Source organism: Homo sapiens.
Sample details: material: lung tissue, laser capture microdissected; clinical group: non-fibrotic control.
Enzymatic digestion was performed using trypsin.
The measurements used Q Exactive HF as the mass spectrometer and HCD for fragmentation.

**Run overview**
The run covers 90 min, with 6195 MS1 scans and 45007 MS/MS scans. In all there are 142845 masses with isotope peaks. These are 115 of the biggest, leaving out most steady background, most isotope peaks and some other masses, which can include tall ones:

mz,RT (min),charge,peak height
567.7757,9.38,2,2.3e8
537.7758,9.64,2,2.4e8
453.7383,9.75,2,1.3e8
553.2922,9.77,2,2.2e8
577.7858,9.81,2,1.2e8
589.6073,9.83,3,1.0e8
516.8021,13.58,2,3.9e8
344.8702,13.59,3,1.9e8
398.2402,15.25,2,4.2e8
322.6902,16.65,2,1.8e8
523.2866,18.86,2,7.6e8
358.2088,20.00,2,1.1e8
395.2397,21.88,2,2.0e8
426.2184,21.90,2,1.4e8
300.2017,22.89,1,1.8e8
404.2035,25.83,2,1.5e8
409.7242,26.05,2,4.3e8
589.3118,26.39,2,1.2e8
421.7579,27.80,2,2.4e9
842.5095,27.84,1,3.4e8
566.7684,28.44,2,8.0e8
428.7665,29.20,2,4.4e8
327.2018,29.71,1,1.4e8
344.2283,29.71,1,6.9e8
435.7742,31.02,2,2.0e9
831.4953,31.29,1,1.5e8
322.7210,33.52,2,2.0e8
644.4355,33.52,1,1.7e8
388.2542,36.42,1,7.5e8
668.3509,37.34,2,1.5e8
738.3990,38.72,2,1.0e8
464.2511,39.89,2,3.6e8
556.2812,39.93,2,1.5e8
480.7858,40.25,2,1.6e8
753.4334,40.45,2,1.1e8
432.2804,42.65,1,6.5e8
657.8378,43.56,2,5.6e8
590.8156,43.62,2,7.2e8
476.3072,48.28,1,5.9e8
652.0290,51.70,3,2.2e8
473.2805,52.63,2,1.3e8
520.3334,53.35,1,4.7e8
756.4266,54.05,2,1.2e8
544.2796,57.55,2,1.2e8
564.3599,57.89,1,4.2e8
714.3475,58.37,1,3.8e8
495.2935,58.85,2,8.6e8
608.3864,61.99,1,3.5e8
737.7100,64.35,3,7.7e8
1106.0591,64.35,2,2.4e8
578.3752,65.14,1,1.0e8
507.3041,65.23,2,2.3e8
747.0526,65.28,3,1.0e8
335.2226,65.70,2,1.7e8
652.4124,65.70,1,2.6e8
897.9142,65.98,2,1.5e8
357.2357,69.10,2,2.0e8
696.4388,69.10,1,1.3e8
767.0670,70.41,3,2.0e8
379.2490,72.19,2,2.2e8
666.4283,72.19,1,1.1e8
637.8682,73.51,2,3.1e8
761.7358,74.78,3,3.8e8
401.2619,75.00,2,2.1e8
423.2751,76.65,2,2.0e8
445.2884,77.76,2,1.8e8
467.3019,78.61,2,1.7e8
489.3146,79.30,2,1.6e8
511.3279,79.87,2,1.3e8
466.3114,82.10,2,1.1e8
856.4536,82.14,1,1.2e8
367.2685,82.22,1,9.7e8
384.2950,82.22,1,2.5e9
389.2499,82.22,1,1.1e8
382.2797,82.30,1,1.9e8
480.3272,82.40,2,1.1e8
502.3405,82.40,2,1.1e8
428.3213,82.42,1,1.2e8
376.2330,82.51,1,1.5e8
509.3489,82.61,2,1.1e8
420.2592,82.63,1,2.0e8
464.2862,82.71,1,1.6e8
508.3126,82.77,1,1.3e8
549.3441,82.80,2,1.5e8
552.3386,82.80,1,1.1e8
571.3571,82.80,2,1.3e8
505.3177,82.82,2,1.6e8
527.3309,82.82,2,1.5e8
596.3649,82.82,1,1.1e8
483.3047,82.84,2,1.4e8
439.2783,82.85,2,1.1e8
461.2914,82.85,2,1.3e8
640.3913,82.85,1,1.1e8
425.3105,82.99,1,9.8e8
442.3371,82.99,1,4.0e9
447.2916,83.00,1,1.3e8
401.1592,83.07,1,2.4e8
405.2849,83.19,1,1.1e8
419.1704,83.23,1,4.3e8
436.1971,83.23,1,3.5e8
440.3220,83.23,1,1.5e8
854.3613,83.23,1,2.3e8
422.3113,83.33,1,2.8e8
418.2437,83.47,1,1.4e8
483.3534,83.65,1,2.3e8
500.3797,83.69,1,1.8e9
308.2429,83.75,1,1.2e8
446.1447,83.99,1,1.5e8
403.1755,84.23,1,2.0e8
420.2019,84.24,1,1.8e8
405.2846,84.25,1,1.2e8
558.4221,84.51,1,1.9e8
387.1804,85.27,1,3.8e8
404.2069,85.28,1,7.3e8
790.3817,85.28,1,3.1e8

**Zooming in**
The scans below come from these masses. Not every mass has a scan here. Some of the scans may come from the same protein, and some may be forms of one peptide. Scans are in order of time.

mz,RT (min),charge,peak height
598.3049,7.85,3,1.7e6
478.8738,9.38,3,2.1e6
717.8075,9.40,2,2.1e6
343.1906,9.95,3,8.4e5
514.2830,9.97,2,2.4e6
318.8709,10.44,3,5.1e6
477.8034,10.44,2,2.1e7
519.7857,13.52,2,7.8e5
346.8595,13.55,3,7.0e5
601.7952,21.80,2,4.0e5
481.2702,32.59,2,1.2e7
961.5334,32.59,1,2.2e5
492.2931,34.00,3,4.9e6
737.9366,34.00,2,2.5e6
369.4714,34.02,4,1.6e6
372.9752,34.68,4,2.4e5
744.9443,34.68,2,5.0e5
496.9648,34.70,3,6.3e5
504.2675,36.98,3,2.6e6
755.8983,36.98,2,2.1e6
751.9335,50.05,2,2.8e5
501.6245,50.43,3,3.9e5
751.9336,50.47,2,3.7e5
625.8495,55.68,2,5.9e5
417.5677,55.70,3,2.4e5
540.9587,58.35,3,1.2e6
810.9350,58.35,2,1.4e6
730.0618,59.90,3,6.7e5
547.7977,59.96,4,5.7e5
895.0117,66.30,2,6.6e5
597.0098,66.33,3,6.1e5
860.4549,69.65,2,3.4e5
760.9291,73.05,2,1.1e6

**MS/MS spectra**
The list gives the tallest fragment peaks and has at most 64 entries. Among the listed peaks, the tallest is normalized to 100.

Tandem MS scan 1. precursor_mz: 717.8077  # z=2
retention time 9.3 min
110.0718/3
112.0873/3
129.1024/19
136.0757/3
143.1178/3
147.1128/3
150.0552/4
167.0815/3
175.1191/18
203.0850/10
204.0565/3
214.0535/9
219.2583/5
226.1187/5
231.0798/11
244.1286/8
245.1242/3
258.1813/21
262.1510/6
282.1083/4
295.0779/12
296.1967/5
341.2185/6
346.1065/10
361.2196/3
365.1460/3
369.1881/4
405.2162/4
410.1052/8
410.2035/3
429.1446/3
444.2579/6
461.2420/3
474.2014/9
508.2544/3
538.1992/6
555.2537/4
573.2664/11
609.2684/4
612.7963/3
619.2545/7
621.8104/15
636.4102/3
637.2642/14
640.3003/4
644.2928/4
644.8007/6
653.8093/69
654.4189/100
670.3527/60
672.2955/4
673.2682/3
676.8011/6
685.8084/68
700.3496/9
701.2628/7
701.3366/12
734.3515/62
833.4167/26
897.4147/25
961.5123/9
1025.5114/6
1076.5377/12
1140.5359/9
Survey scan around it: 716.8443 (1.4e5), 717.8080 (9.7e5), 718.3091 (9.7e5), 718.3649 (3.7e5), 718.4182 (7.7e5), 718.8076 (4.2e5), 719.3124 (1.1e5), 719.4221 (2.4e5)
Possible peptides:
1. M[Dioxidation]MDKYPEM[Oxidation]VSR	low, 55%
2. MM[Dioxidation]DKYPEM[Oxidation]VSR	very low, 35%
The fragments leave the site open.
Source protein: Mast cell carboxypeptidase A (CPA3, P15088)
Labelled peaks, assuming the first: 175.12 is y1 | 262.15 is y2 | 361.22 is y3 | 508.25 is y4 | 734.35 is y6 | 897.41 is y7 | 1025.51 is y8 | 1140.54 is y9 | 295.08 is b2 | 410.11 is b3 | 538.20 is b4 | 701.26 is b5 | 245.12 is y2-NH3 | 444.26 is y4-CH4SO | 670.35 is y6-CH4SO | 833.42 is y7-CH4SO | 961.51 is y8-CH4SO | 1076.54 is y9-CH4SO | 673.27 is a5 | 685.81 is parent-CH4SO 2+ | 112.09 is imm. R-NH3 | 136.08 is imm. Y

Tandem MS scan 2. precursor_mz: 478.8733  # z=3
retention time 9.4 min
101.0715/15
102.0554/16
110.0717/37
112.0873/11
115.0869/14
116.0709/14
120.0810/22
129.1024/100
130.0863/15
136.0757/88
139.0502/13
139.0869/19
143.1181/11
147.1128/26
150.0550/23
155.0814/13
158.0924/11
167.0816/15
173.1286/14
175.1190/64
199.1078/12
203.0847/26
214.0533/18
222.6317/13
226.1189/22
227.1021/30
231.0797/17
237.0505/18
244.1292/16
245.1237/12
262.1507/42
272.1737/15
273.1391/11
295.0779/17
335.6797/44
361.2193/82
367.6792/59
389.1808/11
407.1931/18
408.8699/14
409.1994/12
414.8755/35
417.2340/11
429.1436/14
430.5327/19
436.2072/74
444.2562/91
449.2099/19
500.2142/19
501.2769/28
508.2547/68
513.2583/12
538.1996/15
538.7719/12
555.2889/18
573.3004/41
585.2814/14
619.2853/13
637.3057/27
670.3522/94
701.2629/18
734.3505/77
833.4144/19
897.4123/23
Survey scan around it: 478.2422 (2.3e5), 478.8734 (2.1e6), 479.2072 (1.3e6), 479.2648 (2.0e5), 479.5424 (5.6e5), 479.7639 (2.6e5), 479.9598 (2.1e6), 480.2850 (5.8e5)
Possible peptides:
1. M[Dioxidation]MDKYPEM[Oxidation]VSR	low, 50%
2. MM[Dioxidation]DKYPEM[Oxidation]VSR	low, 40%
The fragments leave the site open.
Source protein: Mast cell carboxypeptidase A (CPA3, P15088)
Labelled peaks, assuming the first: 175.12 is y1 | 262.15 is y2 | 361.22 is y3 | 508.25 is y4 | 734.35 is y6 | 367.68 is y6 2+ | 897.41 is y7 | 449.21 is y7 2+ | 513.26 is y8 2+ | 295.08 is b2 | 538.20 is b4 | 701.26 is b5 | 158.09 is y1-NH3 | 245.12 is y2-NH3 | 444.26 is y4-CH4SO | 573.30 is y5-CH4SO | 619.29 is y5-H2O | 670.35 is y6-CH4SO | 335.68 is y6-CH4SO 2+ | 833.41 is y7-CH4SO | 407.19 is internal DKY | 102.06 is imm. E | 112.09 is imm. R-NH3 | 136.08 is imm. Y

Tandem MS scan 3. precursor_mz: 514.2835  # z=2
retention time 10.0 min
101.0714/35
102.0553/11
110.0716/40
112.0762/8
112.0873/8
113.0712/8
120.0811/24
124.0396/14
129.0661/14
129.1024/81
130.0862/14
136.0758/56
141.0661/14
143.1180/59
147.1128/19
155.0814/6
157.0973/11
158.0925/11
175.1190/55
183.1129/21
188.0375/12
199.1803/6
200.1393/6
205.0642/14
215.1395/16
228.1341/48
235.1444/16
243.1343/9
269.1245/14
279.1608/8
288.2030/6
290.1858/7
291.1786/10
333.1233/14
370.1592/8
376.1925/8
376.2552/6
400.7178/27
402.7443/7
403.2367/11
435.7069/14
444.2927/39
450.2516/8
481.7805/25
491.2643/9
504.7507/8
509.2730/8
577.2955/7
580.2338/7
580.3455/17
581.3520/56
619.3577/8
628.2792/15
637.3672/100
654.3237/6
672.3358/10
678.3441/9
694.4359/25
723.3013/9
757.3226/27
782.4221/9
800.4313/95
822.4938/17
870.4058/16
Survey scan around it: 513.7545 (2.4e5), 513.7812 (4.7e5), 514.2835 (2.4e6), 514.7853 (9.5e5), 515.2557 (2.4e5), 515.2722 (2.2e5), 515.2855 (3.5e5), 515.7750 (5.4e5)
Possible peptides:
1. GAVYGGFK[Methyl]SK	fairly high, 85%
Source protein: All-trans-retinol dehydrogenase [NAD(+)] ADH1B (ADH1B, P00325)
Labelled peaks: 147.11 is y1 | 376.26 is y3 | 580.35 is y5 | 637.37 is y6 | 800.43 is y7 | 400.72 is y7 2+ | 450.25 is y8 2+ | 129.07 is b2 | 228.13 is b3 | 129.10 is y1-H2O | 130.09 is y1-NH3 | 619.36 is y6-H2O | 782.42 is y7-H2O | 101.07 is a2 | 200.14 is a3 | 120.08 is imm. F | 136.08 is imm. Y

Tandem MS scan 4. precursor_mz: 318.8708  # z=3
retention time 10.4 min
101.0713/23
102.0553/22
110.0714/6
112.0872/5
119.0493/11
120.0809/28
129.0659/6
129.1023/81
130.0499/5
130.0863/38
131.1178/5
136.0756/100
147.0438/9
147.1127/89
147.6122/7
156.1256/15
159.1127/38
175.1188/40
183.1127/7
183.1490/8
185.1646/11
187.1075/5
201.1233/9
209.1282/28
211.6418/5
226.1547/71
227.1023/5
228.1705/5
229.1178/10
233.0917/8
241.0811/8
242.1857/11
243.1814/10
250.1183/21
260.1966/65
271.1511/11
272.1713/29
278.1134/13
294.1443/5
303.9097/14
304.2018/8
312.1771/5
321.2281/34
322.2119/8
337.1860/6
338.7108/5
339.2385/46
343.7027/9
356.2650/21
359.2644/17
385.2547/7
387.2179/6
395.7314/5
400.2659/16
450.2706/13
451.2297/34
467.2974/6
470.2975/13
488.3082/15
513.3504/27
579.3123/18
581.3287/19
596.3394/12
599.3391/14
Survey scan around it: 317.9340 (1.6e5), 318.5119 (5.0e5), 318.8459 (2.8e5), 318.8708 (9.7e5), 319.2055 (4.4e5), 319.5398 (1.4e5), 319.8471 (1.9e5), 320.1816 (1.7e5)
Possible peptides:
1. KPIQEVLK	high, 99%
Source protein: All-trans-retinol dehydrogenase [NAD(+)] ADH1B (ADH1B, P00325) (or a close relative)
Labelled peaks: 147.11 is y1 | 260.20 is y2 | 359.26 is y3 | 488.31 is y4 | 226.15 is b2 | 339.24 is b3 | 467.30 is b4 | 596.34 is b5 | 129.10 is y1-H2O | 130.09 is y1-NH3 | 242.19 is y2-H2O | 470.30 is y4-H2O | 599.34 is y5-NH3 | 209.13 is b2-NH3 | 321.23 is b3-H2O | 322.21 is b3-NH3 | 450.27 is b4-NH3 | 579.31 is b5-NH3 | 101.07 is imm. Q | 102.06 is imm. E

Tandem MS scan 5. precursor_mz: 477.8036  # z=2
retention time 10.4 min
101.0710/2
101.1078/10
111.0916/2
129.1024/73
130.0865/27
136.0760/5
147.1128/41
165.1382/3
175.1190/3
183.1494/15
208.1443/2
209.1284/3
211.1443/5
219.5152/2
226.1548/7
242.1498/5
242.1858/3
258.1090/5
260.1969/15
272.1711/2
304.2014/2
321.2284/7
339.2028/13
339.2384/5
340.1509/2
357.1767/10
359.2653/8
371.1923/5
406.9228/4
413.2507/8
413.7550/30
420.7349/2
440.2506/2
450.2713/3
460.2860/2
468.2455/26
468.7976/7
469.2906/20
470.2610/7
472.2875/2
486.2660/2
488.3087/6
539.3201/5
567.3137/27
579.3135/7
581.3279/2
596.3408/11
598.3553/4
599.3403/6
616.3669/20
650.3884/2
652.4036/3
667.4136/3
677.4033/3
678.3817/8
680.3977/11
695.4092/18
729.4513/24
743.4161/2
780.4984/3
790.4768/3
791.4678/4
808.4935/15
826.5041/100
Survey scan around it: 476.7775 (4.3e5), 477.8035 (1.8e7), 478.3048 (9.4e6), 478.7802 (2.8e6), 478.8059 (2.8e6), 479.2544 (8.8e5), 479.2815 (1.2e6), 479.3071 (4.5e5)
Same neutral mass as scan 4, in a different charge state and at about the same time. The peaks in common include that scan's b2, b3, b5, y1, y2, y3 and y4.
Possible peptides:
1. KPIQEVLK	high, 99%
Source protein: All-trans-retinol dehydrogenase [NAD(+)] ADH1B (ADH1B, P00325) (or a close relative)
Labelled peaks: 147.11 is y1 | 260.20 is y2 | 359.27 is y3 | 488.31 is y4 | 616.37 is y5 | 729.45 is y6 | 826.50 is y7 | 413.76 is y7 2+ | 226.15 is b2 | 339.24 is b3 | 596.34 is b5 | 695.41 is b6 | 808.49 is b7 | 129.10 is y1-H2O | 130.09 is y1-NH3 | 242.19 is y2-H2O | 598.36 is y5-H2O | 599.34 is y5-NH3 | 208.14 is b2-H2O | 209.13 is b2-NH3 | 321.23 is b3-H2O | 450.27 is b4-NH3 | 579.31 is b5-NH3 | 677.40 is b6-H2O | 678.38 is b6-NH3 | 339.20 is b6-H2O 2+ | 790.48 is b7-H2O | 791.47 is b7-NH3 | 101.11 is a1 | 667.41 is a6 | 780.50 is a7 | 468.80 is parent-H2O 2+ | 469.29 is parent-NH3 2+ | 183.15 is internal PI-CO | 211.14 is internal PI | 242.15 is internal IQ | 258.11 is internal QE | 357.18 is internal QEV | 371.19 is internal IQE | 468.25 is internal PIQE | 470.26 is internal IQEV | 567.31 is internal PIQEV | 680.40 is internal PIQEVL | 101.07 is imm. Q

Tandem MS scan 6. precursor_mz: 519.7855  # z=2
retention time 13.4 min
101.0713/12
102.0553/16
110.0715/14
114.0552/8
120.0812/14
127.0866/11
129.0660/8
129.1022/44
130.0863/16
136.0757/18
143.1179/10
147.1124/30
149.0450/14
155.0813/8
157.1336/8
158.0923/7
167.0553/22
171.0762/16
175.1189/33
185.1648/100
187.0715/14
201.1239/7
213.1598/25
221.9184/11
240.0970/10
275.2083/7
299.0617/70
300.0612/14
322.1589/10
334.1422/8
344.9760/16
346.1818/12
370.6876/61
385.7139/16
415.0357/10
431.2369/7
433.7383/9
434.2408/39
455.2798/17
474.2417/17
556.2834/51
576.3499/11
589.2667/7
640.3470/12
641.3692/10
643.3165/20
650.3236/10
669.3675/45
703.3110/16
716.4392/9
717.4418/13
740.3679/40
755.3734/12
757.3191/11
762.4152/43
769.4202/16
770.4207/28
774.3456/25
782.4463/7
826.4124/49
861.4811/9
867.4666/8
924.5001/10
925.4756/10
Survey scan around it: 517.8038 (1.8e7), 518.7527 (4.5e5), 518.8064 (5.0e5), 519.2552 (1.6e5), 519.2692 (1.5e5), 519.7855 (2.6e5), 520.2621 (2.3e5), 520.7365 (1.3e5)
Possible peptides:
1. LVADFM[Oxidation]AKK	high, 99%
Source protein: All-trans-retinol dehydrogenase [NAD(+)] ADH1B (ADH1B, P00325) (or a close relative)
Labelled peaks: 147.11 is y1 | 275.21 is y2 | 640.35 is y5 | 755.37 is y6 | 826.41 is y7 | 925.48 is y8 | 213.16 is b2 | 129.10 is y1-H2O | 130.09 is y1-NH3 | 576.35 is y5-CH4SO | 762.42 is y7-CH4SO | 861.48 is y8-CH4SO | 185.16 is a2 | 120.08 is imm. F

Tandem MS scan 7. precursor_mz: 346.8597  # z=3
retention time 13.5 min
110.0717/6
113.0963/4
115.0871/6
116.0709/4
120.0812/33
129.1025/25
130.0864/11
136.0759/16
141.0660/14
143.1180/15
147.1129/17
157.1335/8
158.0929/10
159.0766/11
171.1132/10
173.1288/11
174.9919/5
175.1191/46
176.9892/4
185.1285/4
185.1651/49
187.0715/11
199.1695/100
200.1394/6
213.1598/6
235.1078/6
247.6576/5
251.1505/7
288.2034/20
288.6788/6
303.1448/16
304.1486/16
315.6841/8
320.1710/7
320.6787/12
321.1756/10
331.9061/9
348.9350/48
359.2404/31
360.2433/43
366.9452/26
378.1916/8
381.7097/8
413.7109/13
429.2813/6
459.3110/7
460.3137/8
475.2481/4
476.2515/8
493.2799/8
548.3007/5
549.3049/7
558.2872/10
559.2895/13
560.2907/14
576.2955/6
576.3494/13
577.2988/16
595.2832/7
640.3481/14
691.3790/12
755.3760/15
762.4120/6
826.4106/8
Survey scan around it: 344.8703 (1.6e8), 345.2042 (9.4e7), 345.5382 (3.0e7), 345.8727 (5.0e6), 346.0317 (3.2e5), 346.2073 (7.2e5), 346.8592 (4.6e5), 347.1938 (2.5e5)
The same neutral mass as scan 6, at another charge and at about the same time. Recurring here: that scan's b2, y1, y5, y6 and y7.
Possible peptides:
1. LVADFM[Oxidation]AKK	high, 99%
Source protein: All-trans-retinol dehydrogenase [NAD(+)] ADH1B (ADH1B, P00325) (or a close relative)
Labelled peaks: 147.11 is y1 | 493.28 is y4 | 640.35 is y5 | 320.68 is y5 2+ | 755.38 is y6 | 378.19 is y6 2+ | 826.41 is y7 | 413.71 is y7 2+ | 213.16 is b2 | 129.10 is y1-H2O | 130.09 is y1-NH3 | 429.28 is y4-CH4SO | 476.25 is y4-NH3 | 576.35 is y5-CH4SO | 288.68 is y5-CH4SO 2+ | 691.38 is y6-CH4SO | 762.41 is y7-CH4SO | 381.71 is y7-CH4SO 2+ | 185.17 is a2 | 120.08 is imm. F

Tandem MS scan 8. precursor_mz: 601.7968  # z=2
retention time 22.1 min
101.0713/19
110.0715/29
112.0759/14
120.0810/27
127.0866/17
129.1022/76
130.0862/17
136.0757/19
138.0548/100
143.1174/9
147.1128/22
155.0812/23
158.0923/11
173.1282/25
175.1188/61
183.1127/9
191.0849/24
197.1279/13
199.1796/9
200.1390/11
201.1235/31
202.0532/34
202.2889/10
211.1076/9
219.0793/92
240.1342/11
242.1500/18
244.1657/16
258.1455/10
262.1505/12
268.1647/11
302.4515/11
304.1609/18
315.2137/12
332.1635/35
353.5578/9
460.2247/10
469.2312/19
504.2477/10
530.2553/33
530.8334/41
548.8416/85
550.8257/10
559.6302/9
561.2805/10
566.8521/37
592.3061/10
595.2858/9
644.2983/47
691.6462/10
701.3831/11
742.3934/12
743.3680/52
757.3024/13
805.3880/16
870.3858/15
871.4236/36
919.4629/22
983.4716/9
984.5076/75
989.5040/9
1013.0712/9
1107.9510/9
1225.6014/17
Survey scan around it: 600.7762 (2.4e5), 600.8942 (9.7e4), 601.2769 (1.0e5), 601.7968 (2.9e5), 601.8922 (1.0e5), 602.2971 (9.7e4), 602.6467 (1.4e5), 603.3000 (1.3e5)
Possible peptides:
1. AM[Oxidation]LQVNPEER	high, 99%
Source protein: Cyclin-G-associated kinase (GAK, O14976)
Labelled peaks: 175.12 is y1 | 304.16 is y2 | 530.26 is y4 | 644.30 is y5 | 743.37 is y6 | 871.42 is y7 | 984.51 is y8 | 219.08 is b2 | 332.16 is b3 | 460.22 is b4 | 158.09 is y1-NH3 | 155.08 is b2-CH4SO | 268.16 is b3-CH4SO | 191.08 is a2 | 101.07 is imm. Q

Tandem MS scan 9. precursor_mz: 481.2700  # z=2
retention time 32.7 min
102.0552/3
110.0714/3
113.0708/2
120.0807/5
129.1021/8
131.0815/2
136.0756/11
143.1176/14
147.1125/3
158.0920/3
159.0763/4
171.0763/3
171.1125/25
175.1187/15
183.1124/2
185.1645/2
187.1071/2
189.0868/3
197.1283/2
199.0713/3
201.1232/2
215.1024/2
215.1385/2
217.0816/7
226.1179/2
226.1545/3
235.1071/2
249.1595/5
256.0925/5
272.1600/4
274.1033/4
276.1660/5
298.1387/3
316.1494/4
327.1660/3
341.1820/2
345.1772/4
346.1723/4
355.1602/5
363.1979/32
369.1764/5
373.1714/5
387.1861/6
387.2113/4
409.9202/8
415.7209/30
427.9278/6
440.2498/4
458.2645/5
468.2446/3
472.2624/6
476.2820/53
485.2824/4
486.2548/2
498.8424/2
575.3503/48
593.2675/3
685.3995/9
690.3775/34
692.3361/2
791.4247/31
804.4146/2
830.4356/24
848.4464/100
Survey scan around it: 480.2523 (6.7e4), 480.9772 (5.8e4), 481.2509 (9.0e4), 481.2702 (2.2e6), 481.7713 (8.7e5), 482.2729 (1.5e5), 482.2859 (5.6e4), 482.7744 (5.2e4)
Possible peptides:
1. IGTDVLSTR	high, 99%
Source protein: Mast cell carboxypeptidase A (CPA3, P15088)
Labelled peaks: 175.12 is y1 | 276.17 is y2 | 363.20 is y3 | 476.28 is y4 | 575.35 is y5 | 690.38 is y6 | 791.42 is y7 | 848.45 is y8 | 171.11 is b2 | 272.16 is b3 | 387.19 is b4 | 486.25 is b5 | 158.09 is y1-NH3 | 346.17 is y3-NH3 | 387.21 is y7-H2O 2+ | 830.44 is y8-H2O | 415.72 is y8-H2O 2+ | 369.18 is b4-H2O | 468.24 is b5-H2O | 143.12 is a2 | 472.26 is parent-H2O 2+ | 131.08 is internal GT-CO | 159.08 is internal GT | 171.08 is internal ST-H2O | 183.11 is internal LS-H2O | 187.11 is internal DV-CO | 189.09 is internal ST | 199.07 is internal TD-H2O | 201.12 is internal LS | 215.10 is internal DV | 217.08 is internal TD | 256.09 is internal GTD-H2O | 274.10 is internal GTD | 298.14 is internal TDV-H2O | 316.15 is internal TDV | 373.17 is internal GTDV

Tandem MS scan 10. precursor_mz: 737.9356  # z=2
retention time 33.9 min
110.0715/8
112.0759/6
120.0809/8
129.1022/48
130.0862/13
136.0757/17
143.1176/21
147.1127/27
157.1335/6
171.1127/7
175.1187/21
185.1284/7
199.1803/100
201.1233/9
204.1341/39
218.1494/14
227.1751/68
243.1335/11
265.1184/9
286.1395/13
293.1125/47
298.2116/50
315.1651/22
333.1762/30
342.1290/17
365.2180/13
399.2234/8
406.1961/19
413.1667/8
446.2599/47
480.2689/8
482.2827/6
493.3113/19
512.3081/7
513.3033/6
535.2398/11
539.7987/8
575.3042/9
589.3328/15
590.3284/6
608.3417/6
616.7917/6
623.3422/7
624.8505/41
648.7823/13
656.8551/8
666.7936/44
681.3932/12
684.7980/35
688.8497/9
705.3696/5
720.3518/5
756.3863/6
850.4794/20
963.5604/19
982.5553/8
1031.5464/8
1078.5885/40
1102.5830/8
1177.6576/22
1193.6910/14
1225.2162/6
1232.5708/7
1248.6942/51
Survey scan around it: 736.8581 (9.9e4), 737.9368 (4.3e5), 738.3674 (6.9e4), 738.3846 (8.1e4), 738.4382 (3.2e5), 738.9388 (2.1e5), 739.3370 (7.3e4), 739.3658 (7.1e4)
Possible peptides:
1. IIAVDINKDKFAK	high, 99%
Source protein: All-trans-retinol dehydrogenase [NAD(+)] ADH1B (ADH1B, P00325) (or a close relative)
Labelled peaks: 147.11 is y1 | 218.15 is y2 | 365.22 is y3 | 493.31 is y4 | 608.34 is y5 | 850.48 is y7 | 963.56 is y8 | 482.28 is y8 2+ | 1078.59 is y9 | 539.80 is y9 2+ | 1177.66 is y10 | 589.33 is y10 2+ | 1248.69 is y11 | 624.85 is y11 2+ | 681.39 is y12 2+ | 227.18 is b2 | 298.21 is b3 | 512.31 is b5 | 982.56 is b9 | 129.10 is y1-H2O | 130.09 is y1-NH3 | 201.12 is y2-NH3 | 590.33 is y5-H2O | 199.18 is a2 | 143.12 is internal AV-CO | 157.13 is internal IA-CO | 171.11 is internal AV | 185.13 is internal IA | 286.14 is internal AVD | 399.22 is internal IAVD | 120.08 is imm. F

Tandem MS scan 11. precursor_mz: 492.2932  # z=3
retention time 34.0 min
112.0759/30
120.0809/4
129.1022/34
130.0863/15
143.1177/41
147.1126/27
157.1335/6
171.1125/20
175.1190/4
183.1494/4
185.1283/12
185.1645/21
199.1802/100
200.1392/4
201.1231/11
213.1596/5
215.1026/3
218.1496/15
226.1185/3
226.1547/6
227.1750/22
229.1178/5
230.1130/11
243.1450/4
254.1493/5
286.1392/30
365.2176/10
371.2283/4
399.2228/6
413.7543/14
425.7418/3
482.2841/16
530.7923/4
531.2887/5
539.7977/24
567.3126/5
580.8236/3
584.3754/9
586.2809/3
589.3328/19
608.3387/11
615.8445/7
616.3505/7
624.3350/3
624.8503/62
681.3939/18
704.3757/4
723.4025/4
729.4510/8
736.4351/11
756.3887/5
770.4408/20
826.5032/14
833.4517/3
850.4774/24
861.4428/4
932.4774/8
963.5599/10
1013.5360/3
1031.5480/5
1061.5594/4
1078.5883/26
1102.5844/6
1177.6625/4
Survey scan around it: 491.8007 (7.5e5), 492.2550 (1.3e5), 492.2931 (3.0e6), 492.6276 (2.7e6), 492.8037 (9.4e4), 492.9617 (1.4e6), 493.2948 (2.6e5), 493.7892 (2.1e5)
The same neutral mass as scan 10, at another charge and at about the same time. Shared peaks include scan 10's y8, y8 2+, y9, y9 2+, y10, y10 2+, y11 2+ and y12 2+.
Possible peptides:
1. IIAVDINKDKFAK	high, 99%
Source protein: All-trans-retinol dehydrogenase [NAD(+)] ADH1B (ADH1B, P00325) (or a close relative)
Labelled peaks: 147.11 is y1 | 218.15 is y2 | 365.22 is y3 | 608.34 is y5 | 736.44 is y6 | 850.48 is y7 | 425.74 is y7 2+ | 963.56 is y8 | 482.28 is y8 2+ | 1078.59 is y9 | 539.80 is y9 2+ | 1177.66 is y10 | 589.33 is y10 2+ | 624.85 is y11 2+ | 681.39 is y12 2+ | 227.18 is b2 | 129.10 is y1-H2O | 130.09 is y1-NH3 | 200.14 is y2-H2O | 201.12 is y2-NH3 | 833.45 is y7-NH3 | 1061.56 is y9-NH3 | 530.79 is y9-H2O 2+ | 531.29 is y9-NH3 2+ | 580.82 is y10-NH3 2+ | 615.84 is y11-H2O 2+ | 199.18 is a2 | 143.12 is internal AV-CO | 157.13 is internal IA-CO | 171.11 is internal AV | 185.13 is internal IA | 215.10 is internal VD | 229.12 is internal DI | 243.15 is internal NK | 286.14 is internal AVD | 399.22 is internal IAVD | 120.08 is imm. F | 616.35 is y11-H2O 2+ 13C

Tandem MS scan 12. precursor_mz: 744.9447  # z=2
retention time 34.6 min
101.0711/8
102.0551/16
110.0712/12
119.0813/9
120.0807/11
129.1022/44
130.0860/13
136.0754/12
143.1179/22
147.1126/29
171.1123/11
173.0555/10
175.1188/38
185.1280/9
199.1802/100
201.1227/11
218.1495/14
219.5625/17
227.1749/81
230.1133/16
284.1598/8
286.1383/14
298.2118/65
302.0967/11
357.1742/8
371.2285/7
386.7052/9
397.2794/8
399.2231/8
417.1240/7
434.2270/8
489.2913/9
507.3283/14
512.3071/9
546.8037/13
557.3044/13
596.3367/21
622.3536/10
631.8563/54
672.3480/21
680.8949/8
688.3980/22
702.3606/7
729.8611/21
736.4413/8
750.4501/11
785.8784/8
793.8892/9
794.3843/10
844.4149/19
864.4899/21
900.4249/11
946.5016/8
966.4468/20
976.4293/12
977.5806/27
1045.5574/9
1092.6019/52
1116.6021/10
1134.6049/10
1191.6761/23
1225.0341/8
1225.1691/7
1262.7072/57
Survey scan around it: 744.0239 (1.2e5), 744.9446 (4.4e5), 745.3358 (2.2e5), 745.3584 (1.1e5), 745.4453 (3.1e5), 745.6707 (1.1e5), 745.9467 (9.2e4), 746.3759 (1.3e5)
Relative to scan 11, this peptide measures about 14.02 Da heavier. The peaks in common include that scan's b2, y1 and y2. Shifted by that mass, divided by the ion's charge: that scan's y5 to 622.35, y6 to 750.45, y7 to 864.49, y8 to 977.58, y8 2+ to 489.29.
Possible peptides:
1. IIAVDINKDK[Methyl]FAK	fairly high, 85%
Source protein: All-trans-retinol dehydrogenase [NAD(+)] ADH1B (ADH1B, P00325) (or a close relative)
Labelled peaks: 147.11 is y1 | 218.15 is y2 | 507.33 is y4 | 622.35 is y5 | 750.45 is y6 | 864.49 is y7 | 977.58 is y8 | 489.29 is y8 2+ | 1092.60 is y9 | 546.80 is y9 2+ | 1191.68 is y10 | 596.34 is y10 2+ | 1262.71 is y11 | 631.86 is y11 2+ | 688.40 is y12 2+ | 227.17 is b2 | 298.21 is b3 | 397.28 is b4 | 512.31 is b5 | 129.10 is y1-H2O | 130.09 is y1-NH3 | 201.12 is y2-NH3 | 199.18 is a2 | 143.12 is internal AV-CO | 171.11 is internal AV | 185.13 is internal IA | 286.14 is internal AVD | 399.22 is internal IAVD | 120.08 is imm. F

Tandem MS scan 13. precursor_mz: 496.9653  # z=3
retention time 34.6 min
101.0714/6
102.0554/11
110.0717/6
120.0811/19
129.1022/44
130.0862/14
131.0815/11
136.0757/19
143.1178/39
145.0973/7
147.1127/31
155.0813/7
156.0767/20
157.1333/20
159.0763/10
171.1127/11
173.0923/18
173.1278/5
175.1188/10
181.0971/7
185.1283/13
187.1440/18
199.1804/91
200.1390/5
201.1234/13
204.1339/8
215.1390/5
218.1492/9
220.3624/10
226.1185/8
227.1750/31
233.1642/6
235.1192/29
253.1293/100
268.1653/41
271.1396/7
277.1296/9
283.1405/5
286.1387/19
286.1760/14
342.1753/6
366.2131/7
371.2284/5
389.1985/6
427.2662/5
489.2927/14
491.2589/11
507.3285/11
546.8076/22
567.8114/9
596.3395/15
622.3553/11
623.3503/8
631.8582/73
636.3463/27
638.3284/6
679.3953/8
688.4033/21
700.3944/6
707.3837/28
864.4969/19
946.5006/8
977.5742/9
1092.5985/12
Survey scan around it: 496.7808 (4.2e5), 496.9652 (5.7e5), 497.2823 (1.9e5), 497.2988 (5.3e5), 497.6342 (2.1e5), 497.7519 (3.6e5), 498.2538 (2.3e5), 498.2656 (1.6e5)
Same neutral mass as scan 12, in a different charge state and at about the same time. The peaks in common include scan 12's y7, y8, y8 2+, y9, y9 2+, y10 2+, y11 2+ and y12 2+.
Possible peptides:
1. IIAVDINKDK[Methyl]FAK	fairly high, 85%
Source protein: All-trans-retinol dehydrogenase [NAD(+)] ADH1B (ADH1B, P00325) (or a close relative)
Labelled peaks: 147.11 is y1 | 218.15 is y2 | 507.33 is y4 | 622.36 is y5 | 864.50 is y7 | 977.57 is y8 | 489.29 is y8 2+ | 1092.60 is y9 | 546.81 is y9 2+ | 596.34 is y10 2+ | 631.86 is y11 2+ | 688.40 is y12 2+ | 227.18 is b2 | 129.10 is y1-H2O | 130.09 is y1-NH3 | 200.14 is y2-H2O | 201.12 is y2-NH3 | 623.35 is y11-NH3 2+ | 679.40 is y12-H2O 2+ | 199.18 is a2 | 286.14 is internal AVD | 120.08 is imm. F

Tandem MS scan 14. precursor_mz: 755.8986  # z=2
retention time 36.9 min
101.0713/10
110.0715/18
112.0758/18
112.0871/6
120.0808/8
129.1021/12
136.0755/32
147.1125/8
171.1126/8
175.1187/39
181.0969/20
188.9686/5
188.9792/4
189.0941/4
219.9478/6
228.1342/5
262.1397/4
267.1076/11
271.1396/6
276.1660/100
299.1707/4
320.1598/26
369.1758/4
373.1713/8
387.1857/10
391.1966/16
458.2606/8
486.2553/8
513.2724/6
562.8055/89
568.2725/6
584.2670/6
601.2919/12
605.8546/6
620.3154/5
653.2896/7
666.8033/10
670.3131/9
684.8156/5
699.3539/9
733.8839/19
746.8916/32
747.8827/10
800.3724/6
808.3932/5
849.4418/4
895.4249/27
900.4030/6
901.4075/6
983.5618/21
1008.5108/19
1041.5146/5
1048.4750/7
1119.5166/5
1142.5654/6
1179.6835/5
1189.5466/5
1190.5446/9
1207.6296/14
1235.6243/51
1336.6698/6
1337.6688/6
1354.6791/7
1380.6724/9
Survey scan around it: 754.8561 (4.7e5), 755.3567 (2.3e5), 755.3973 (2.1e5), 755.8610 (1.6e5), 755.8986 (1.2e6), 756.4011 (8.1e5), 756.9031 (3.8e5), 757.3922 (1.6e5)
Against scan 9, the neutral mass is about 549.26 Da heavier. Recurring here: scan 9's b2, b4, b5, y1 and y2.
Possible peptides:
1. IGTDVLSTRYETR	high, 99%
Source protein: Mast cell carboxypeptidase A (CPA3, P15088)
Labelled peaks: 175.12 is y1 | 276.17 is y2 | 568.27 is y4 | 513.27 is y8 2+ | 562.81 is y9 2+ | 620.32 is y10 2+ | 699.35 is y12 2+ | 171.11 is b2 | 387.19 is b4 | 486.26 is b5 | 1235.62 is b11 | 1336.67 is b12 | 808.39 is y6-NH3 | 895.42 is y7-NH3 | 1008.51 is y8-NH3 | 1380.67 is y12-NH3 | 369.18 is b4-H2O | 458.26 is a5 | 1207.63 is a11 | 746.89 is parent-H2O 2+ | 373.17 is internal GTDV | 112.09 is imm. R-NH3 | 136.08 is imm. Y | 1337.67 is b12 13C

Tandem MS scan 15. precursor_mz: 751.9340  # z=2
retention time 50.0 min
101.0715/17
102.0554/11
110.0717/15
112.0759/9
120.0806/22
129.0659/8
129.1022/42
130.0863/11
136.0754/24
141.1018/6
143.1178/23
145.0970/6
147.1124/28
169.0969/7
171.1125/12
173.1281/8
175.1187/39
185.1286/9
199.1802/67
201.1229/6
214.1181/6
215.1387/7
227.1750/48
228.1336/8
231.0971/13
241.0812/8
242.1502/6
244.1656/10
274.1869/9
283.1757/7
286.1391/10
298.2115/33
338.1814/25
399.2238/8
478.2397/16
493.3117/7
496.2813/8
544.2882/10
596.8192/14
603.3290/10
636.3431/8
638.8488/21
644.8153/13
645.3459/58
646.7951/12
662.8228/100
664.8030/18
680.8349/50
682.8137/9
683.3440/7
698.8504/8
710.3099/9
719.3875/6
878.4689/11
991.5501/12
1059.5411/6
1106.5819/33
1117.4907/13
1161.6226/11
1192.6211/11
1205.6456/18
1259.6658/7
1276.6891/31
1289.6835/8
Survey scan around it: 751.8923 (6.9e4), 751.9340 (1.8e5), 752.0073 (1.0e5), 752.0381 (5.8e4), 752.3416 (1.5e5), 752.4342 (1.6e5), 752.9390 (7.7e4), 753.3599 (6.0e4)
Compared with scan 11, the neutral mass is about 28.00 Da heavier. Shared peaks include scan 11's b2 and y1. Shifted by that mass, divided by the ion's charge: that scan's y7 to 878.47, y8 to 991.55, y8 2+ to 496.28, y9 to 1106.58, y10 to 1205.65.
Possible peptides:
1. IIAVDINK[Formyl]DKFAK	medium, 70%
2. IIAVDINKDK[Formyl]FAK	very low, 15%
The fragments leave the site open.
Source protein: All-trans-retinol dehydrogenase [NAD(+)] ADH1B (ADH1B, P00325) (or a close relative), if the peptide is right
Labelled peaks, assuming the first: 147.11 is y1 | 493.31 is y4 | 878.47 is y7 | 991.55 is y8 | 496.28 is y8 2+ | 1106.58 is y9 | 1205.65 is y10 | 603.33 is y10 2+ | 1276.69 is y11 | 638.85 is y11 2+ | 227.18 is b2 | 298.21 is b3 | 129.10 is y1-H2O | 130.09 is y1-NH3 | 201.12 is y2-NH3 | 1259.67 is y11-NH3 | 199.18 is a2 | 286.14 is internal AVD | 399.22 is internal IAVD | 120.08 is imm. F

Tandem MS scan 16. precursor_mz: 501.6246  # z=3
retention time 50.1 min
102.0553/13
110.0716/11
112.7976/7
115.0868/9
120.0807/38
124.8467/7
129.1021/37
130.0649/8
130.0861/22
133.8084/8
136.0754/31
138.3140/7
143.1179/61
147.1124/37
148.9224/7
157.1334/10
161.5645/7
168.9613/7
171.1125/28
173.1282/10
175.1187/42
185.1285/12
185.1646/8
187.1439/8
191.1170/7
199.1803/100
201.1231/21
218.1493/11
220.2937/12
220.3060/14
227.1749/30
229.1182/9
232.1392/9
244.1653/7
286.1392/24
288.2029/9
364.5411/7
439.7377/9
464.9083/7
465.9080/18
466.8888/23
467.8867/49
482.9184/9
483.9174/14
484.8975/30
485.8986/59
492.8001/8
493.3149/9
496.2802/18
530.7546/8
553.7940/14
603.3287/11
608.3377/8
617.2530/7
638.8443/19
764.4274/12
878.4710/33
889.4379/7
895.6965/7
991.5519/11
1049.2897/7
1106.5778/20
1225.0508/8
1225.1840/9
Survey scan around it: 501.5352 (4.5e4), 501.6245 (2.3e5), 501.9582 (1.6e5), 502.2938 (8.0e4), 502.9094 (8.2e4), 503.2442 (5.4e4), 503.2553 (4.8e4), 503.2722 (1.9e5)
Against scan 11, the neutral mass is about 27.99 Da heavier. The peaks in common include scan 11's b2, y1, y2 and y5. Moved by the same mass, divided by the ion's charge: that scan's y6 to 764.43, y7 to 878.47, y7 2+ to 439.74, y8 to 991.55, y8 2+ to 496.28.
Possible peptides:
1. IIAVDINK[Formyl]DKFAK	fairly high, 90%
Source protein: All-trans-retinol dehydrogenase [NAD(+)] ADH1B (ADH1B, P00325) (or a close relative)
Labelled peaks: 147.11 is y1 | 218.15 is y2 | 493.31 is y4 | 608.34 is y5 | 764.43 is y6 | 878.47 is y7 | 439.74 is y7 2+ | 991.55 is y8 | 496.28 is y8 2+ | 1106.58 is y9 | 553.79 is y9 2+ | 603.33 is y10 2+ | 638.84 is y11 2+ | 227.17 is b2 | 129.10 is y1-H2O | 130.09 is y1-NH3 | 201.12 is y2-NH3 | 199.18 is a2 | 286.14 is internal AVD | 120.08 is imm. F

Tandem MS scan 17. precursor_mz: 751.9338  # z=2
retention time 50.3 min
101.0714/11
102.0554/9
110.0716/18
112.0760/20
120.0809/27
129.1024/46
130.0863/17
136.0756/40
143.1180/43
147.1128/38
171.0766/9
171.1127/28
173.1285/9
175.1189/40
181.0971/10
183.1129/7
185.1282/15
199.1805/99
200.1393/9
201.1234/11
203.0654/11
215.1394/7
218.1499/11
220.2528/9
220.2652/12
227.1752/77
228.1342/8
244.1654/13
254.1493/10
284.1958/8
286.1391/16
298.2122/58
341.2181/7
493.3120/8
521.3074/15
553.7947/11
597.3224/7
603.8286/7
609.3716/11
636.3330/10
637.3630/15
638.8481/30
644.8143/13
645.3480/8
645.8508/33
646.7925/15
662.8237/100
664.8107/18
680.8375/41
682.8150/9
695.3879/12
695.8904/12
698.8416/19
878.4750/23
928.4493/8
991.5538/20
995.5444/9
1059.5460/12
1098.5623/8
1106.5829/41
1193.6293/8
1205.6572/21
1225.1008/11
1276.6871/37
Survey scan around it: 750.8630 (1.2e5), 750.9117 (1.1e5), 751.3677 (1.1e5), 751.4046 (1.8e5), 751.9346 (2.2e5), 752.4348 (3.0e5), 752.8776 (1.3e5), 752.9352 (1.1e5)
The same neutral mass as scan 16, in a different charge state and at about the same time. A modification may sit on another residue here, which would move the fragments between the two sites. The peaks in common include scan 16's b2, y1, y2, y7, y8, y9, y9 2+ and y11 2+.
Possible peptides:
1. IIAVDINKDK[Formyl]FAK	medium, 80%
Source protein: All-trans-retinol dehydrogenase [NAD(+)] ADH1B (ADH1B, P00325) (or a close relative), if the peptide is right
Labelled peaks: 147.11 is y1 | 218.15 is y2 | 521.31 is y4 | 636.33 is y5 | 878.48 is y7 | 991.55 is y8 | 1106.58 is y9 | 553.79 is y9 2+ | 1205.66 is y10 | 1276.69 is y11 | 638.85 is y11 2+ | 695.39 is y12 2+ | 227.18 is b2 | 298.21 is b3 | 129.10 is y1-H2O | 130.09 is y1-NH3 | 200.14 is y2-H2O | 201.12 is y2-NH3 | 199.18 is a2 | 143.12 is internal AV-CO | 171.11 is internal AV | 185.13 is internal IA | 228.13 is internal IN | 284.20 is internal IAV | 286.14 is internal AVD | 120.08 is imm. F | 695.89 is y12 2+ 13C

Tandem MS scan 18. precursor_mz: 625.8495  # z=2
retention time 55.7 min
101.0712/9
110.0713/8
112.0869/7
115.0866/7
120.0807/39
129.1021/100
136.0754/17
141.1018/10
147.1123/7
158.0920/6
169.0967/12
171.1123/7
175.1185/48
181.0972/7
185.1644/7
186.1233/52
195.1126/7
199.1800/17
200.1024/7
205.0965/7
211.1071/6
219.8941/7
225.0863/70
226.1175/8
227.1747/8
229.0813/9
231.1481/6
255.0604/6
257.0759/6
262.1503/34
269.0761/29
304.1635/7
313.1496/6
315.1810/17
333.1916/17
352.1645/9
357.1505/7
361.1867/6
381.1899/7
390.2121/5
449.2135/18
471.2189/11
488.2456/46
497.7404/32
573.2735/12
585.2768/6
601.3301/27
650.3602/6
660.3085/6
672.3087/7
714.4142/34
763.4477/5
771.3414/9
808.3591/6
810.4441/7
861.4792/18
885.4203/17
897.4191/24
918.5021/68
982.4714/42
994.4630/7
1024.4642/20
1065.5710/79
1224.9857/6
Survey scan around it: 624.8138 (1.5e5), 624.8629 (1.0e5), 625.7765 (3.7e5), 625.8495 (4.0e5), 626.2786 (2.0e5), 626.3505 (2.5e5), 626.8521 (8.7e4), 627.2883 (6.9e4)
Possible peptides:
1. GKFGFLLPESR	high, 99%
Source protein: Mast cell carboxypeptidase A (CPA3, P15088)
Labelled peaks: 175.12 is y1 | 262.15 is y2 | 488.25 is y4 | 601.33 is y5 | 714.41 is y6 | 861.48 is y7 | 918.50 is y8 | 1065.57 is y9 | 186.12 is b2 | 333.19 is b3 | 390.21 is b4 | 650.36 is b6 | 763.45 is b7 | 158.09 is y1-NH3 | 471.22 is y4-NH3 | 169.10 is b2-NH3 | 315.18 is b3-H2O | 199.18 is internal LL-CO | 205.10 is internal FG | 227.17 is internal LL | 352.16 is internal FGF | 112.09 is imm. R-NH3 | 120.08 is imm. F

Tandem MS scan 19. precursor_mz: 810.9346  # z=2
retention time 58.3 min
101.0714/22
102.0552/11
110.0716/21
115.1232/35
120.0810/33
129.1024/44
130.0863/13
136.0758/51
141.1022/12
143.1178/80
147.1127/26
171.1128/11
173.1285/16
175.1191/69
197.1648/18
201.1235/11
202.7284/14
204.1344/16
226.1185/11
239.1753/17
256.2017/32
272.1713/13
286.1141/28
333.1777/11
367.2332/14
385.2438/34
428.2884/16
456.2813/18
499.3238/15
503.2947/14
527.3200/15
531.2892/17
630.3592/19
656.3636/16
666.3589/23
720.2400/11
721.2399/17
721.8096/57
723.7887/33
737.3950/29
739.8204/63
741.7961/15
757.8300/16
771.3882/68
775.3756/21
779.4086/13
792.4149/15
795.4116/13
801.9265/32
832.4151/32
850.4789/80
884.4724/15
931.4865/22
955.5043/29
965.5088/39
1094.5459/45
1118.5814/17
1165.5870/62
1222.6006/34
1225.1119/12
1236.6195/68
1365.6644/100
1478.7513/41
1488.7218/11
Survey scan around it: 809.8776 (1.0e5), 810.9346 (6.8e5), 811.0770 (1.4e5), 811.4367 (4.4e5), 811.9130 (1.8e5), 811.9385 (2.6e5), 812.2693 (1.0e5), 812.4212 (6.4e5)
Possible peptides:
1. K[Methyl]LEAAEDIAYQLSR	fairly high, 90%
Source protein: Prohibitin 1 (PHB1, P35232)
Labelled peaks: 175.12 is y1 | 503.29 is y4 | 666.36 is y5 | 737.40 is y6 | 850.48 is y7 | 965.51 is y8 | 1094.55 is y9 | 1165.59 is y10 | 1236.62 is y11 | 1365.66 is y12 | 1478.75 is y13 | 256.20 is b2 | 385.24 is b3 | 456.28 is b4 | 527.32 is b5 | 656.36 is b6 | 771.39 is b7 | 884.47 is b8 | 955.50 is b9 | 1118.58 is b10 | 239.18 is b2-NH3 | 367.23 is b3-H2O | 115.12 is a1 | 428.29 is a4 | 499.32 is a5 | 801.93 is parent-H2O 2+ | 173.13 is internal LS-CO | 201.12 is internal LS | 101.07 is imm. Q | 102.06 is imm. E | 136.08 is imm. Y

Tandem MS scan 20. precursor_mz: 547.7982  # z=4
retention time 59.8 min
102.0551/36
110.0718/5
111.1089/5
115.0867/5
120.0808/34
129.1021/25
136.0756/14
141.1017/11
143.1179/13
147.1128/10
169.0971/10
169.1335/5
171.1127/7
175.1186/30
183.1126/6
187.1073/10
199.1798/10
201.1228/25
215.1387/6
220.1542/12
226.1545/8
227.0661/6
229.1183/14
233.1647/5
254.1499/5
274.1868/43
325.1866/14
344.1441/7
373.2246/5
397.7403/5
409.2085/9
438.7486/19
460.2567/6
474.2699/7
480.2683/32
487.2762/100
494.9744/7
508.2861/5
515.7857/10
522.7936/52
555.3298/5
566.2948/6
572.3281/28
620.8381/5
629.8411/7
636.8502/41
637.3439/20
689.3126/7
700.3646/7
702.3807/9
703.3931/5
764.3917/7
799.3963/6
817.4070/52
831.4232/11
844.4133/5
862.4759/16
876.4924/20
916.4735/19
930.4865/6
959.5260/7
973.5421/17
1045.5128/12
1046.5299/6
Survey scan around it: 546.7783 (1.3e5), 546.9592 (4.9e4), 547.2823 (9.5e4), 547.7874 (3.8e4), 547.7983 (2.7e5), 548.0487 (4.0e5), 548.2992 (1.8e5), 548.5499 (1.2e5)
Possible peptides:
1. KPFSIEDVEVAPPK[Methyl]AYEVR	fairly high, 85%
Source protein: All-trans-retinol dehydrogenase [NAD(+)] ADH1B (ADH1B, P00325)
Labelled peaks: 175.12 is y1 | 274.19 is y2 | 566.29 is y4 | 876.49 is y7 | 438.75 is y7 2+ | 973.54 is y8 | 487.28 is y8 2+ | 325.19 is y8 3+ | 522.79 is y9 2+ | 572.33 is y10 2+ | 636.85 is y11 2+ | 226.15 is b2 | 373.22 is b3 | 460.26 is b4 | 702.38 is b6 | 817.41 is b7 | 409.21 is b7 2+ | 916.47 is b8 | 1045.51 is b9 | 555.33 is b5-H2O | 799.40 is b7-H2O | 141.10 is internal AP-CO | 143.12 is internal VA-CO | 169.10 is internal AP | 171.11 is internal VA | 183.11 is internal SI-H2O | 201.12 is internal SI | 229.12 is internal VE | 344.14 is internal EDV | 474.27 is internal PK[Methyl]AY | 689.31 is internal PFSIED | 700.36 is internal PPK[Methyl]AYE | 102.06 is imm. E | 120.08 is imm. F | 136.08 is imm. Y

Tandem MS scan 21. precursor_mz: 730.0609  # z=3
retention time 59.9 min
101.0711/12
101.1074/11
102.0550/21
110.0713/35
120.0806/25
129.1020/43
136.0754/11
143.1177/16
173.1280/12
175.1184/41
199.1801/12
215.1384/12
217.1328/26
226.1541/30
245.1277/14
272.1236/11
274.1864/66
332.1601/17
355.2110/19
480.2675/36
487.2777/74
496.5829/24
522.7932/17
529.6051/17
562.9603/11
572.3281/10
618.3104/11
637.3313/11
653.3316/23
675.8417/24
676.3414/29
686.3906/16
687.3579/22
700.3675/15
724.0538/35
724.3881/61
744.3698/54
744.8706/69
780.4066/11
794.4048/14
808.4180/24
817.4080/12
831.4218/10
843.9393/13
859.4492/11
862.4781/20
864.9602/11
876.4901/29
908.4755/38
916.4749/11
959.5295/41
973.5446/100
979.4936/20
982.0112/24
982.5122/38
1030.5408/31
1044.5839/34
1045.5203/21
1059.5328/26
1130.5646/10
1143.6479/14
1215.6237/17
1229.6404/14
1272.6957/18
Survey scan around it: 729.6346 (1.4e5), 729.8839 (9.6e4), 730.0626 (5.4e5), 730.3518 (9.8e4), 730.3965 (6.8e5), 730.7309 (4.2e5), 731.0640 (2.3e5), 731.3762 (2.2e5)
Same neutral mass as scan 20, in a different charge state and at about the same time. Shared peaks include that scan's b9, y1, y2, y7, y8, y8 2+, y9 2+ and y10 2+.
Possible peptides:
1. KPFSIEDVEVAPPK[Methyl]AYEVR	fairly high, 85%
Source protein: All-trans-retinol dehydrogenase [NAD(+)] ADH1B (ADH1B, P00325)
Labelled peaks: 175.12 is y1 | 274.19 is y2 | 637.33 is y5 | 876.49 is y7 | 973.54 is y8 | 487.28 is y8 2+ | 1044.58 is y9 | 522.79 is y9 2+ | 1143.65 is y10 | 572.33 is y10 2+ | 1272.70 is y11 | 686.39 is y12 2+ | 808.42 is y14 2+ | 864.96 is y15 2+ | 908.48 is y16 2+ | 982.01 is y17 2+ | 1030.54 is y18 2+ | 687.36 is y18 3+ | 226.15 is b2 | 817.41 is b7 | 916.47 is b8 | 1045.52 is b9 | 1215.62 is b11 | 355.21 is b3-H2O | 101.11 is a1 | 724.05 is parent-H2O 3+ | 724.39 is parent-NH3 3+ | 217.13 is internal PF-CO | 245.13 is internal PF | 332.16 is internal PFS | 700.37 is internal PPK[Methyl]AYE | 102.06 is imm. E | 120.08 is imm. F | 136.08 is imm. Y | 982.51 is y17 2+ 13C

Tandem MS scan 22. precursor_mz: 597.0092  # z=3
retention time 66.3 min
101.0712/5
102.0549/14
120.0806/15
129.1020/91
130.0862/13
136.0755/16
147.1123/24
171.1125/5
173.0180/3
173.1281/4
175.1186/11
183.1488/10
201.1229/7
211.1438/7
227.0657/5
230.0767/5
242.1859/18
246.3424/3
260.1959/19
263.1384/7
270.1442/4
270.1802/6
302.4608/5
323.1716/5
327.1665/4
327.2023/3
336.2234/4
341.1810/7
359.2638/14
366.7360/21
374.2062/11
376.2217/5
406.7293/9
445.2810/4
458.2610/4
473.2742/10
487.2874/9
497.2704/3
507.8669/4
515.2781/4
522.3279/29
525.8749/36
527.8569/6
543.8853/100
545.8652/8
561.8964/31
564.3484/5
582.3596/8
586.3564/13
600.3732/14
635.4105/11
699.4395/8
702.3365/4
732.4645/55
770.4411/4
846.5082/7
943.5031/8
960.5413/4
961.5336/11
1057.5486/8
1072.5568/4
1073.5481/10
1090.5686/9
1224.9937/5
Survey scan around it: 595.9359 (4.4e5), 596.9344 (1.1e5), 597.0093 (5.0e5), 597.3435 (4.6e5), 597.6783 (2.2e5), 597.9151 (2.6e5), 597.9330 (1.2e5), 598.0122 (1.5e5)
Possible peptides:
1. IKIGSTVEDNPLYVLK	high, 99%
Source protein: Mast cell carboxypeptidase A (CPA3, P15088)
Labelled peaks: 147.11 is y1 | 260.20 is y2 | 359.26 is y3 | 522.33 is y4 | 635.41 is y5 | 732.46 is y6 | 366.74 is y6 2+ | 846.51 is y7 | 961.53 is y8 | 1090.57 is y9 | 242.19 is b2 | 600.37 is b6 | 699.44 is b7 | 943.50 is b9 | 1057.55 is b10 | 129.10 is y1-H2O | 130.09 is y1-NH3 | 1072.56 is y9-H2O | 1073.55 is y9-NH3 | 582.36 is b6-H2O | 374.21 is internal PLY | 376.22 is internal LYV | 473.27 is internal PLYV | 586.36 is internal PLYVL | 102.05 is imm. E | 136.08 is imm. Y

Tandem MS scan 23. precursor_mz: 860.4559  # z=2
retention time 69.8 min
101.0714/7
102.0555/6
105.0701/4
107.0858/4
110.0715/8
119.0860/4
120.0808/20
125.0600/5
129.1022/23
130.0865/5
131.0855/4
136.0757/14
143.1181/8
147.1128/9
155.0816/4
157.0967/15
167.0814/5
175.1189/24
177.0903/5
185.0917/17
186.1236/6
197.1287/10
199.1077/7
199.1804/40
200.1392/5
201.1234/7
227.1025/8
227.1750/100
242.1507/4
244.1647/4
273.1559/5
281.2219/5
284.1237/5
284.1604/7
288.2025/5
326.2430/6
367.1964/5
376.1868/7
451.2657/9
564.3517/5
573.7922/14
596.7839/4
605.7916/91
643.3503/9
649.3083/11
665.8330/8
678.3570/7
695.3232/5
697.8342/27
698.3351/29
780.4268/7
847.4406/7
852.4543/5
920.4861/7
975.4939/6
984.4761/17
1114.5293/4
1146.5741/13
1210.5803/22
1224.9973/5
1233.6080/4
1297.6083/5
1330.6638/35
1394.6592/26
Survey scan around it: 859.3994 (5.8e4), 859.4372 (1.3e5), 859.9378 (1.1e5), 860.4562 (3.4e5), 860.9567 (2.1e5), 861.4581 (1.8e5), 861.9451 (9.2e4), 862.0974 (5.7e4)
Possible peptides:
1. LLVPSPEGM[Oxidation]SEIYLR	high, 99%
Source protein: Fermitin family homolog 3 (FERMT3, Q86UX7)
Labelled peaks: 175.12 is y1 | 288.20 is y2 | 451.27 is y3 | 564.35 is y4 | 780.43 is y6 | 984.48 is y8 | 1210.58 is y10 | 605.79 is y10 2+ | 1297.61 is y11 | 649.31 is y11 2+ | 1394.66 is y12 | 697.83 is y12 2+ | 227.18 is b2 | 326.24 is b3 | 920.49 is y8-CH4SO | 1146.57 is y10-CH4SO | 573.79 is y10-CH4SO 2+ | 596.78 is y10-H2O 2+ | 1233.61 is y11-CH4SO | 1330.66 is y12-CH4SO | 665.83 is y12-CH4SO 2+ | 199.18 is a2 | 157.10 is internal PS-CO | 167.08 is internal PS-H2O | 185.09 is internal PS | 197.13 is internal VP | 199.11 is internal PE-CO | 227.10 is internal PE | 284.12 is internal PEG | 284.16 is internal VPS | 102.06 is imm. E | 136.08 is imm. Y | 698.34 is y12 2+ 13C

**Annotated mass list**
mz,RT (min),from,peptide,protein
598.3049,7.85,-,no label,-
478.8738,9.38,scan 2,M[Dioxidation]MDKYPEM[Oxidation]VSR (site uncertain),CPA3
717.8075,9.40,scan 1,M[Dioxidation]MDKYPEM[Oxidation]VSR (site uncertain),CPA3
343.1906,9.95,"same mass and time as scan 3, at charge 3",GAVYGGFK[Methyl]SK,ADH1B
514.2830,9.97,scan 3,GAVYGGFK[Methyl]SK,ADH1B
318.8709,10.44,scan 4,KPIQEVLK,ADH1B (or a close relative)
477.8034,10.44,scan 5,KPIQEVLK,ADH1B (or a close relative)
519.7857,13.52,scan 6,LVADFM[Oxidation]AKK,ADH1B (or a close relative)
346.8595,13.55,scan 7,LVADFM[Oxidation]AKK,ADH1B (or a close relative)
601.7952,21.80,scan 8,AM[Oxidation]LQVNPEER,GAK
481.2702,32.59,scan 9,IGTDVLSTR,CPA3
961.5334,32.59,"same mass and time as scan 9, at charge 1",IGTDVLSTR,CPA3
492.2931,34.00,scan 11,IIAVDINKDKFAK,ADH1B (or a close relative)
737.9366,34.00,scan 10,IIAVDINKDKFAK,ADH1B (or a close relative)
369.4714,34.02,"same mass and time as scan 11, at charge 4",IIAVDINKDKFAK,ADH1B (or a close relative)
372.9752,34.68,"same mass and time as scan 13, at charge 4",IIAVDINKDK[Methyl]FAK,ADH1B (or a close relative)
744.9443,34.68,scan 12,IIAVDINKDK[Methyl]FAK,ADH1B (or a close relative)
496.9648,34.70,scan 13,IIAVDINKDK[Methyl]FAK,ADH1B (or a close relative)
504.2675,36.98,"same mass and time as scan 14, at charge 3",IGTDVLSTRYETR,CPA3
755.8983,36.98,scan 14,IGTDVLSTRYETR,CPA3
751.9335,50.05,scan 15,IIAVDINK[Formyl]DKFAK (uncertain),"ADH1B (or a close relative), if the peptide is right"
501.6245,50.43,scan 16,IIAVDINK[Formyl]DKFAK,ADH1B (or a close relative)
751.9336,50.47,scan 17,IIAVDINKDK[Formyl]FAK (uncertain),"ADH1B (or a close relative), if the peptide is right"
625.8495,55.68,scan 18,GKFGFLLPESR,CPA3
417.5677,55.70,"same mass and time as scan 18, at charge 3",GKFGFLLPESR,CPA3
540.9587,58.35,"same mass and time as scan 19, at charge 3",K[Methyl]LEAAEDIAYQLSR,PHB1
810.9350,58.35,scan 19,K[Methyl]LEAAEDIAYQLSR,PHB1
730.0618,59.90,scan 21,KPFSIEDVEVAPPK[Methyl]AYEVR,ADH1B
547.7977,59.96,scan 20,KPFSIEDVEVAPPK[Methyl]AYEVR,ADH1B
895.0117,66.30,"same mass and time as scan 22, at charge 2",IKIGSTVEDNPLYVLK,CPA3
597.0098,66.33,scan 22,IKIGSTVEDNPLYVLK,CPA3
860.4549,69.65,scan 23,LLVPSPEGM[Oxidation]SEIYLR,FERMT3
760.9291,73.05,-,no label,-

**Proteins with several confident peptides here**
- Scans 1, 2, 9, 14, 18 and 22: 5 peptides of Mast cell carboxypeptidase A (CPA3, P15088). These scans cover residues 132-158, 333-345 and 383-393 of its 417 residues.
- Scans 3, 4, 5, 6, 7, 10, 11, 12, 13, 16, 20 and 21: 5 peptides of All-trans-retinol dehydrogenase [NAD(+)] ADH1B (ADH1B, P00325). These scans cover residues 20-38, 220-232, 249-256, 317-326 and 332-340 of its 375 residues. 3 of the peptides could also come from a close relative. Scans 15 and 17 may belong here too.